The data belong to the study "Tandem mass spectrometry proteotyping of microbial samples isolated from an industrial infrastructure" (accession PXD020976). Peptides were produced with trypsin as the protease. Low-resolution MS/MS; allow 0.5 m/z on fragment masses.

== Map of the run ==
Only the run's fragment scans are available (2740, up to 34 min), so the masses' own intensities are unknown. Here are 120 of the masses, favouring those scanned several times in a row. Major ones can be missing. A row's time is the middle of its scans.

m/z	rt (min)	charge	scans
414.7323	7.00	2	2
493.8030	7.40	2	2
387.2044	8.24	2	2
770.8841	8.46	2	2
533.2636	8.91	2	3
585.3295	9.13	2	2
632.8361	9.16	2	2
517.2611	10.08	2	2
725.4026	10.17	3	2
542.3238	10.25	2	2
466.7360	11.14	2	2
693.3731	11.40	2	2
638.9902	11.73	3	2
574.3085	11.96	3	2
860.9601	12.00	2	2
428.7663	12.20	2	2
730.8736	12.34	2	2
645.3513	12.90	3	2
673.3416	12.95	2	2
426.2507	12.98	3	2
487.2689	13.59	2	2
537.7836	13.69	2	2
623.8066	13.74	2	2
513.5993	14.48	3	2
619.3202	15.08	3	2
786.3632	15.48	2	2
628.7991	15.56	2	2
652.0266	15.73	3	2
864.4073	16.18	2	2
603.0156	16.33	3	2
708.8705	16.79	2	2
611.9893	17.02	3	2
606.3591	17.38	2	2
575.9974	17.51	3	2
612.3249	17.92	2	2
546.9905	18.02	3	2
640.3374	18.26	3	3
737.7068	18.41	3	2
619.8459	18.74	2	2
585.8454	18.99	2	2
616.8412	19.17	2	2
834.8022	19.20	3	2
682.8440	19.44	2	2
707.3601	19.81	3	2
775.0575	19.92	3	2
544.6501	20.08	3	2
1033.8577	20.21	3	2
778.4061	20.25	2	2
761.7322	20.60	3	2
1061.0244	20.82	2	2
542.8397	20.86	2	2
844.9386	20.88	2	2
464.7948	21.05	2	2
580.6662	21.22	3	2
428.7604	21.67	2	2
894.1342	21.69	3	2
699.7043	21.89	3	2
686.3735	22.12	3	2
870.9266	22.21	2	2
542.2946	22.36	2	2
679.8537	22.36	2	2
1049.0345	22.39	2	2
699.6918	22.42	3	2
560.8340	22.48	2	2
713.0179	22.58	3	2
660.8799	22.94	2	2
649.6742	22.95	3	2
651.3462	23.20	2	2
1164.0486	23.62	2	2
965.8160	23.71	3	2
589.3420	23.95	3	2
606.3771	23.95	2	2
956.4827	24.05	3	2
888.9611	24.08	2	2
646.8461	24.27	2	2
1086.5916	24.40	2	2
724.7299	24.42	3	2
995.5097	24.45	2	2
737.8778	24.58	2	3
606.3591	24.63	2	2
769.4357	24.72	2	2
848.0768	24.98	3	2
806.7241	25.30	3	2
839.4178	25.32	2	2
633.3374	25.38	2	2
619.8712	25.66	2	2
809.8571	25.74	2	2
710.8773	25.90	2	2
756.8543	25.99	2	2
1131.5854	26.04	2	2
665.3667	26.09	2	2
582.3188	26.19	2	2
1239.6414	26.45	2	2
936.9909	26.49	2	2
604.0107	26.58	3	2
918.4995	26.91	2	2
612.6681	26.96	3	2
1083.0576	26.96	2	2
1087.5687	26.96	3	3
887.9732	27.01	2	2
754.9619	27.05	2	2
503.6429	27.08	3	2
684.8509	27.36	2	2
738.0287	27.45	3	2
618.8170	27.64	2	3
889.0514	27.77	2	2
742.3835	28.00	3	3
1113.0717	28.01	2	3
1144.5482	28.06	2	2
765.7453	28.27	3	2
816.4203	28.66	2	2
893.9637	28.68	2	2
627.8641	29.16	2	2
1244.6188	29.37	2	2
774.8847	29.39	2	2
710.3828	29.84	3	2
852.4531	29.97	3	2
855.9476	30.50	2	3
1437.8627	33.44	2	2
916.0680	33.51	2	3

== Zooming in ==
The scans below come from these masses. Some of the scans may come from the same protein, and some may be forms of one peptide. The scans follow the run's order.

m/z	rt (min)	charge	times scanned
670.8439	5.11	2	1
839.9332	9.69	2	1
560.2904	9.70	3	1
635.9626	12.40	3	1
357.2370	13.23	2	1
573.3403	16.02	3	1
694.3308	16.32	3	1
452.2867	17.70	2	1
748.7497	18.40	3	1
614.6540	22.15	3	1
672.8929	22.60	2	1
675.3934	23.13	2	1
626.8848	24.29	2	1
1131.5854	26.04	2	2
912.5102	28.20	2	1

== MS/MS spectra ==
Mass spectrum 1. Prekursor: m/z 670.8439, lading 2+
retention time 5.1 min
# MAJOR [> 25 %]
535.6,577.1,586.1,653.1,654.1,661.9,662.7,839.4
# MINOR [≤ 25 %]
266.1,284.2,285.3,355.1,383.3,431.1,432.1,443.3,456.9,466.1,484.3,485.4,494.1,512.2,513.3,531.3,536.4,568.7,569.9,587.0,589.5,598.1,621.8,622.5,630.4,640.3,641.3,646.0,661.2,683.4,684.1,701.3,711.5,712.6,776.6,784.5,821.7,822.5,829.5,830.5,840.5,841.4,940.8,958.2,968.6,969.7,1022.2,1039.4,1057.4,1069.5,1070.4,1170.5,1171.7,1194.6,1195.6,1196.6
Best match: VATTEQAQEVHK
Confidence: near certain
From: Triosephosphate isomerase (LEL_05067, A0A168HTP5, Akanthomyces lecanii)
Peak identities: y2-H2O = 266.1 | y2 = 284.2 | b4-H2O = 355.1 | y3 = 383.3 | b5-H2O = 484.3 | y4 = 512.2 | y4 13C = 513.3 | y10++ = 586.1 | y11++ = 621.8 | y5-H2O = 622.5 | b6 = 630.4 | y5 = 640.3 | prec-H2O++ = 661.9 | prec-NH3++ = 662.7 | b7-H2O = 683.4 | b7 = 701.3 | y6 = 711.5 | y6 13C = 712.6 | b8 = 829.5 | y7 = 839.4 | y7 13C = 840.5 | y8 = 968.6 | y8 13C = 969.7 | b10-H2O = 1039.4 | b10 = 1057.4 | y9 = 1069.5 | y10 = 1170.5 | y10 13C = 1171.7 | b11 = 1194.6 | b11 13C = 1195.6

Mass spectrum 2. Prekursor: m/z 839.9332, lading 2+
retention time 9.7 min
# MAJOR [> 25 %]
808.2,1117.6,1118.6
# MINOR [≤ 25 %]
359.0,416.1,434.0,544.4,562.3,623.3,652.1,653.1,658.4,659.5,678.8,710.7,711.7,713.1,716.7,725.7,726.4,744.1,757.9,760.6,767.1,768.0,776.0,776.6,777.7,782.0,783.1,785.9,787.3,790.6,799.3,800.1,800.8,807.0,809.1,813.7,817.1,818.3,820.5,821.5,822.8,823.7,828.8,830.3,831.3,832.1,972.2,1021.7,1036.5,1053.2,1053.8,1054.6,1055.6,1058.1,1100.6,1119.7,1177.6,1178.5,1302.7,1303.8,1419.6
Best match: GATFGKPTNM(ox)GVNQLK
Confidence: near certain
From: Ribosomal protein L15 (LEL_06532, A0A162KLU5, Akanthomyces lecanii)
Peak identities: b4-H2O = 359.0 | b5-H2O = 416.1 | b5 = 434.0 | b6 = 562.3 | y12++ = 652.1 | y6 = 658.4 | y13++ = 725.7 | b8 = 760.6 | y14++ = 776.0 | prec-H2O++ = 831.3 | b10 = 1021.7 | y10-NH3 = 1100.6 | y10 = 1117.6 | y10 13C = 1118.6 | b12 = 1177.6 | b12 13C = 1178.5 | b14 = 1419.6

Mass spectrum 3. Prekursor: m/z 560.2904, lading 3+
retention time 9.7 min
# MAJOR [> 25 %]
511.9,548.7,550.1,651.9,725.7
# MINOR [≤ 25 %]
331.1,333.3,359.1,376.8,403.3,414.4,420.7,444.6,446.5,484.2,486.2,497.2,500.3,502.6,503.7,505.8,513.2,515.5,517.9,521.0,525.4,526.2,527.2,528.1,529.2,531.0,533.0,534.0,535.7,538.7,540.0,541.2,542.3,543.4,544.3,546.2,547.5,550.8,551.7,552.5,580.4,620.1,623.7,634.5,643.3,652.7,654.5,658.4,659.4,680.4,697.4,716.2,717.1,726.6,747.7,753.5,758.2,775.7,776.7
Same neutral mass as scan 2, at another charge and at about the same time. Recurring here: scan 2's y6, y12++ and y13++.
Best match: GATFGKPTNM(ox)GVNQLK
Confidence: near certain
From: Ribosomal protein L15 (LEL_06532, A0A162KLU5, Akanthomyces lecanii)
Peak identities: y14+++ = 517.9 | b11++ = 540.0 | y12++ = 651.9 | y6 = 658.4 | y13++ = 725.7

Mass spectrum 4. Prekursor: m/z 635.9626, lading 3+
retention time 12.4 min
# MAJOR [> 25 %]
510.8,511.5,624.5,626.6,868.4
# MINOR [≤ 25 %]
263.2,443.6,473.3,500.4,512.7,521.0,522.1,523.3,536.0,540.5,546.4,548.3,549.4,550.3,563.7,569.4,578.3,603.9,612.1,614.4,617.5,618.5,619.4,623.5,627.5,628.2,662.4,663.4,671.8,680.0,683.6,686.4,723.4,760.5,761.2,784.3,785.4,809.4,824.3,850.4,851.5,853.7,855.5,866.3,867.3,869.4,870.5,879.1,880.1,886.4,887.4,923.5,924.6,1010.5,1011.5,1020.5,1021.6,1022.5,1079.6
Best match: EAGEGKEGGAPGGFNPEFR
Confidence: near certain
From: 40S ribosomal protein S10 (LEL_03014, A0A162KTA4, Akanthomyces lecanii)
Peak identities: y9++ = 510.8 | y10++ = 546.4 | y4 = 548.3 | y5 = 662.4 | y5 13C = 663.4 | b15++ = 680.0 | y15++ = 760.5 | b17-NH3++ or b17-H2O++ = 784.3 | y6 = 809.4 | y17++ = 853.7 | b10-H2O = 868.4 | b10-H2O 13C = 869.4 | b10 = 886.4 | b10 13C = 887.4 | y8 = 923.5 | y8 13C = 924.6 | y9 = 1020.5

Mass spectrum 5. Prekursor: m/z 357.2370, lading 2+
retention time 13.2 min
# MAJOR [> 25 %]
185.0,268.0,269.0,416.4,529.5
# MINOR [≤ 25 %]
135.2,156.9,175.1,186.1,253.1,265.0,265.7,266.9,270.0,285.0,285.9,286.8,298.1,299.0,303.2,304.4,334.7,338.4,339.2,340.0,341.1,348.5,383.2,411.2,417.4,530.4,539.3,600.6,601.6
Best match: LALGALR
Confidence: long shot
Runners-up: IALGIAR [long shot]; IALAVAR [long shot]
More than one sequence is compatible with the scan.
From: Thiamine-monophosphate kinase (thiL, A0A2N4TPK0, Ralstonia pickettii), if the peptide is right
Peak identities, assuming the first: a2 or y1-H2O = 156.9 | y1 = 175.1 | b2 = 185.0 | b3 = 298.1 | y4 = 416.4 | y4 13C = 417.4 | y5 = 529.5 | y5 13C = 530.4 | y6 = 600.6 | y6 13C = 601.6

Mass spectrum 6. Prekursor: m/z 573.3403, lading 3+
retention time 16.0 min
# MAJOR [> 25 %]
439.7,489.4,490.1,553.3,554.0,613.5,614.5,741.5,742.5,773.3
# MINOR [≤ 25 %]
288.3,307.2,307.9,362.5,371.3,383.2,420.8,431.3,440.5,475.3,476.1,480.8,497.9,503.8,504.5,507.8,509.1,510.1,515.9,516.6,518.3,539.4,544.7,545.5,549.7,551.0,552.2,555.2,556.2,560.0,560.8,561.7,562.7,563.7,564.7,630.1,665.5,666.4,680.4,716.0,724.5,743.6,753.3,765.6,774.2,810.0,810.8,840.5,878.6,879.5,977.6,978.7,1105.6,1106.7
Best match: VNGRPLQLVQPEVLR
Confidence: near certain
From: 40S ribosomal protein S16 (LEL_02324, A0A162KRN6, Akanthomyces lecanii)
Peak identities: y2 = 288.3 | y5++ = 307.2 | y7++ = 420.8 | b8++ = 439.7 | b9++ = 489.4 | b10-H2O++ or b10-NH3++ = 544.7 | b10++ = 553.3 | y5 = 613.5 | y5 13C = 614.5 | y6 = 741.5 | y6 13C = 742.5 | y13++ = 753.3 | b7 = 765.6 | y14++ = 810.0 | y7 = 840.5 | b8 = 878.6 | b8 13C = 879.5 | b9 = 977.6 | b9 13C = 978.7 | b10 = 1105.6 | b10 13C = 1106.7

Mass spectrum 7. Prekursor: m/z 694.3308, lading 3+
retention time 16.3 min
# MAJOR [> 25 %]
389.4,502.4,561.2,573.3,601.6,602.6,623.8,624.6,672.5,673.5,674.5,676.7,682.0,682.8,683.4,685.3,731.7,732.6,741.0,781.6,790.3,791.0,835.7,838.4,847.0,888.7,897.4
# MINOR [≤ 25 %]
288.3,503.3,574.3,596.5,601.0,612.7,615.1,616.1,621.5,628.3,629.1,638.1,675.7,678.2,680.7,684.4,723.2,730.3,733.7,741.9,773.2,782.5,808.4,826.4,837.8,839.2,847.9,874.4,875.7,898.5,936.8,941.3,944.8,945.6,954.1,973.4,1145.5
Best match: VDREDEENGDSYAVITLR
Confidence: near certain
From: Cyanate hydratase (cyn1, A0A162KVD8, Akanthomyces lecanii)
Peak identities: y2 = 288.3 | y3 = 389.4 | y4 = 502.4 | y4 13C = 503.3 | y5 = 601.6 | b11++ = 623.8 | y6 = 672.5 | y6 13C = 673.5 | b13++ = 741.0 | b14-H2O++ = 781.6 | b14++ = 790.3 | y7 = 835.7 | b15++ = 847.0 | b16-H2O++ = 888.7 | b16++ = 897.4 | b17++ = 954.1

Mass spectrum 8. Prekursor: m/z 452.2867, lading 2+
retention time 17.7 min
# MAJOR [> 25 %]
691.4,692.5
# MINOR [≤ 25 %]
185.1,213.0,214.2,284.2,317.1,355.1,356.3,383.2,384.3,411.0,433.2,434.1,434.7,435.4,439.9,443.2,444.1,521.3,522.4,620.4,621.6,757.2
Best match: no confident match

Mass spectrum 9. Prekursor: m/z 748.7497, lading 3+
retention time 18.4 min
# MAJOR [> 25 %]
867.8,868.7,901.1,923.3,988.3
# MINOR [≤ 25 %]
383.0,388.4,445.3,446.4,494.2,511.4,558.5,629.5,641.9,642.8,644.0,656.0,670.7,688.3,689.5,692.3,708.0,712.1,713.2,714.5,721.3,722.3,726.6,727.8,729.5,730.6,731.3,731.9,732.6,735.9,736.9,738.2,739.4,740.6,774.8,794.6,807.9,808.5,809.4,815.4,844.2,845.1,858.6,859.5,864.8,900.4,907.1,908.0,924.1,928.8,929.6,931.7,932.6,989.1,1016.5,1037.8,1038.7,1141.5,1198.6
Best match: VAVLQPTLHPTSEELAIGNVR
Confidence: very likely
From: Small COPII coat GTPase SAR1 (LEL_08053, A0A162JVZ0, Akanthomyces lecanii)
Peak identities: y3 = 388.4 | y4 = 445.3 | y4 13C = 446.4 | b5 = 511.4 | y5 = 558.5 | y6 = 629.5 | y13++ = 712.1 | b15++ = 808.5 | b16++ = 844.2 | y16++ = 867.8 | b17++ = 900.4 | y17++ or a9 = 931.7 | y18++ = 988.3 | y19++ = 1037.8

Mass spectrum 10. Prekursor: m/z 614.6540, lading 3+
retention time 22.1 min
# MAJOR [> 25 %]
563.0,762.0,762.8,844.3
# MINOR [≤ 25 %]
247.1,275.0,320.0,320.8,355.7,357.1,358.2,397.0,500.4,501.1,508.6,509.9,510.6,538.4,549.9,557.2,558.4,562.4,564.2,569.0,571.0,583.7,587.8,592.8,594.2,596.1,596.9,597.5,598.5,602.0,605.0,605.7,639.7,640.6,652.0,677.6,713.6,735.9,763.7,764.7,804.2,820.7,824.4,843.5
Best match: GVYPFLFPEAKPDFSK
Confidence: near certain
From: Pyruvate kinase (LEL_01834, A0A169YKV2, Akanthomyces lecanii)
Peak identities: b3 = 320.0 | y13+++ = 508.6 | y14+++ = 563.0 | y10++ = 583.7 | y12++ = 713.6 | y13++ = 762.0 | y14++ = 843.5

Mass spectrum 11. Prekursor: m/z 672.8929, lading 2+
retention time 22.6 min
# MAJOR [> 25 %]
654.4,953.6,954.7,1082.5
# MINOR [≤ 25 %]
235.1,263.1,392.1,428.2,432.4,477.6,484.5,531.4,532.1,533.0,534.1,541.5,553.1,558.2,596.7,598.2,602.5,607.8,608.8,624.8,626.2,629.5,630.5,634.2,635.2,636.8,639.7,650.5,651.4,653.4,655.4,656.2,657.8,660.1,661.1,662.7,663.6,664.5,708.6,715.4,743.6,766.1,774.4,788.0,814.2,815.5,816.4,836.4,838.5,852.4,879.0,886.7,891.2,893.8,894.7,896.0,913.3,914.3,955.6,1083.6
Best match: VYEPILVVGLDK
Confidence: near certain
From: 40S ribosomal protein S16 (LEL_02324, A0A162KRN6, Akanthomyces lecanii)
Peak identities: a2 = 235.1 | b2 = 263.1 | b3 = 392.1 | y4 = 432.4 | y5 = 531.4 | y6 = 630.5 | b6 = 715.4 | y7 = 743.6 | y8-H2O = 838.5 | b8 = 913.3 | y9 = 953.6 | y9 13C = 954.7 | y10 = 1082.5

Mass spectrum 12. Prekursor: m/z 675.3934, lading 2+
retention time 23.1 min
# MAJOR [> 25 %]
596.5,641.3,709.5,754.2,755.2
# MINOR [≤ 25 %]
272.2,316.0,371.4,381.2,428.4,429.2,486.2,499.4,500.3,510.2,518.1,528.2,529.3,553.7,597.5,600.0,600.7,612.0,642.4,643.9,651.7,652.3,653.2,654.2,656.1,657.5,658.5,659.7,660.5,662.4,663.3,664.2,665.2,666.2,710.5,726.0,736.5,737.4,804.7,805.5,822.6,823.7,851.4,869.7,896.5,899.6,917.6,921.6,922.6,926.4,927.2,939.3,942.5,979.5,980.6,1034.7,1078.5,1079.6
Best match: DAEIVLIPAGVPR
Confidence: near certain
From: Malate dehydrogenase (LEL_02659, A0A168IEQ7, Akanthomyces lecanii)
Peak identities: y2 = 272.2 | b3 = 316.0 | y3 = 371.4 | y4 = 428.4 | b4 = 429.2 | y5 = 499.4 | b5 = 528.2 | b5 13C = 529.3 | y6 = 596.5 | y6 13C = 597.5 | b6 = 641.3 | b6 13C = 642.4 | y7 = 709.5 | y7 13C = 710.5 | b7 = 754.2 | b7 13C = 755.2 | y8 = 822.6 | y8 13C = 823.7 | y9 = 921.6 | b10 = 979.5 | b10 13C = 980.6 | y10 = 1034.7 | b11 = 1078.5 | b11 13C = 1079.6

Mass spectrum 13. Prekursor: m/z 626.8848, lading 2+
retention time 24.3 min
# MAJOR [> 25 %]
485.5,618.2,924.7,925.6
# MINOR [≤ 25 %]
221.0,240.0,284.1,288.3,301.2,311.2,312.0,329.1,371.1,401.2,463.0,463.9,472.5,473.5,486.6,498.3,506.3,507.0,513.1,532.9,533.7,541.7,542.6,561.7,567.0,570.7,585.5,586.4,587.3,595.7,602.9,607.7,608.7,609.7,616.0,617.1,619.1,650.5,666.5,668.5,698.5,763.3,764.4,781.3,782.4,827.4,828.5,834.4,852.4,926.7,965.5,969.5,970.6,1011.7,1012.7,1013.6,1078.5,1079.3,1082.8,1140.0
Best match: LGASPEILAILR
Confidence: near certain
From: Phosphomannomutase (LEL_04646, A0A162K6Y0, Akanthomyces lecanii)
Peak identities: y2 = 288.3 | a4 = 301.2 | b4-H2O = 311.2 | b4 = 329.1 | y3 = 401.2 | y8++ = 463.0 | y4 = 472.5 | y9++ = 506.3 | y5 = 585.5 | y5 13C = 586.4 | prec-H2O++ = 618.2 | b7-H2O = 650.5 | b7 = 668.5 | y6 = 698.5 | b8-H2O = 763.3 | b8 = 781.3 | b8 13C = 782.4 | y7 = 827.4 | b9-H2O = 834.4 | b9 = 852.4 | y8 = 924.7 | y8 13C = 925.6 | b10 = 965.5 | y9 = 1011.7 | y9 13C = 1012.7 | y10 = 1082.8

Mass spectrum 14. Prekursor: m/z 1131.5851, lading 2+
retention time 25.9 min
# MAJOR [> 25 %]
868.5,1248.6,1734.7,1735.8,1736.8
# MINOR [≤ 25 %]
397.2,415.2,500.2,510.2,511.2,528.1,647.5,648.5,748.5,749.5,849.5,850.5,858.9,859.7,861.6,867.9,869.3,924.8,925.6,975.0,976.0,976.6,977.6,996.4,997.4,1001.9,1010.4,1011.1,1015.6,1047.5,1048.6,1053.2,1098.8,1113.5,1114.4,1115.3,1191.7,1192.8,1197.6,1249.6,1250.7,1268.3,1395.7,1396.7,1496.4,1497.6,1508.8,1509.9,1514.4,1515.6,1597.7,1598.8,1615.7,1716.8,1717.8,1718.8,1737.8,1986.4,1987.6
Best match: not identified

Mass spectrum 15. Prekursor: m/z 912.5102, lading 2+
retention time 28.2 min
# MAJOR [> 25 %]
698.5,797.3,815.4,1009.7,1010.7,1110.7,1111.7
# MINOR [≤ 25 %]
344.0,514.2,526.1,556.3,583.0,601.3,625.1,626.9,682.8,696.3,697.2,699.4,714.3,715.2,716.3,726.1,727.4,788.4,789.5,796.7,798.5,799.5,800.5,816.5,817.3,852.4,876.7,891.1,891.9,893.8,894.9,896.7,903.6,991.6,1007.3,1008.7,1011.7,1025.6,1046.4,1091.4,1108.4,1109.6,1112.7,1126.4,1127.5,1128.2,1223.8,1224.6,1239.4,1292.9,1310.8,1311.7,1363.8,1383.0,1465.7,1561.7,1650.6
Best match: DLDVASLTPLTPEIIAR
Confidence: near certain
From: Eukaryotic translation initiation factor 2 subunit gamma (LEL_02163, A0A162L0L0, Akanthomyces lecanii)
Peak identities: b3 = 344.0 | b5 = 514.2 | b7-H2O = 696.3 | b7-H2O 13C = 697.2 | y6 = 698.5 | y6 13C = 699.4 | b7 = 714.3 | b7 13C = 715.2 | b8-H2O = 797.3 | b8-H2O 13C = 798.5 | y7 = 799.5 | y7 13C = 800.5 | b8 = 815.4 | b8 13C = 816.5 | prec-H2O++ = 903.6 | y9-H2O = 991.6 | y9 = 1009.7 | y9 13C = 1010.7 | b10 = 1025.6 | y10 = 1110.7 | y10 13C = 1111.7 | b11 = 1126.4 | b11 13C = 1127.5 | y12-H2O = 1292.9 | y12 = 1310.8 | y12 13C = 1311.7 | y13-H2O = 1363.8 | b14 = 1465.7

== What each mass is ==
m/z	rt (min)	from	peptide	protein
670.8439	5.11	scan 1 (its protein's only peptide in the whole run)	VATTEQAQEVHK	Triosephosphate isomerase (A0A168HTP5) (rests on one peptide)
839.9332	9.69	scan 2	GATFGKPTNM(ox)GVNQLK	Ribosomal protein L15 (A0A162KLU5)
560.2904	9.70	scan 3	GATFGKPTNM(ox)GVNQLK	Ribosomal protein L15 (A0A162KLU5)
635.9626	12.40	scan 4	EAGEGKEGGAPGGFNPEFR	40S ribosomal protein S10 (A0A162KTA4)
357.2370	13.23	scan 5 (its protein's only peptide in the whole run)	LALGALR (only a guess)	thiL, if the peptide is right (rests on one peptide)
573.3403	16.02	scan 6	VNGRPLQLVQPEVLR	40S ribosomal protein S16 (A0A162KRN6)
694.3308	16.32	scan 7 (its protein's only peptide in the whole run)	VDREDEENGDSYAVITLR	cyn1 (rests on one peptide)
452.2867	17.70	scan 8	unassigned	-
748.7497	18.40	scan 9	VAVLQPTLHPTSEELAIGNVR	Small COPII coat GTPase SAR1 (A0A162JVZ0)
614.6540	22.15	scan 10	GVYPFLFPEAKPDFSK	Pyruvate kinase (A0A169YKV2)
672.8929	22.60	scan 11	VYEPILVVGLDK	40S ribosomal protein S16 (A0A162KRN6)
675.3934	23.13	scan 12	DAEIVLIPAGVPR	Malate dehydrogenase (A0A168IEQ7)
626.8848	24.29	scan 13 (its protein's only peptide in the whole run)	LGASPEILAILR	Phosphomannomutase (A0A162K6Y0) (rests on one peptide)
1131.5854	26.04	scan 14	unassigned	-
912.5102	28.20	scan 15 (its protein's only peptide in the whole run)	DLDVASLTPLTPEIIAR	Eukaryotic translation initiation factor 2 subunit gamma (A0A162L0L0) (rests on one peptide)

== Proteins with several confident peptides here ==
- Scans 6 and 11: 2 peptides of 40S ribosomal protein S16 (LEL_02324, A0A162KRN6, Akanthomyces lecanii). These scans cover residues 30-44 and 47-58 of its 142 residues.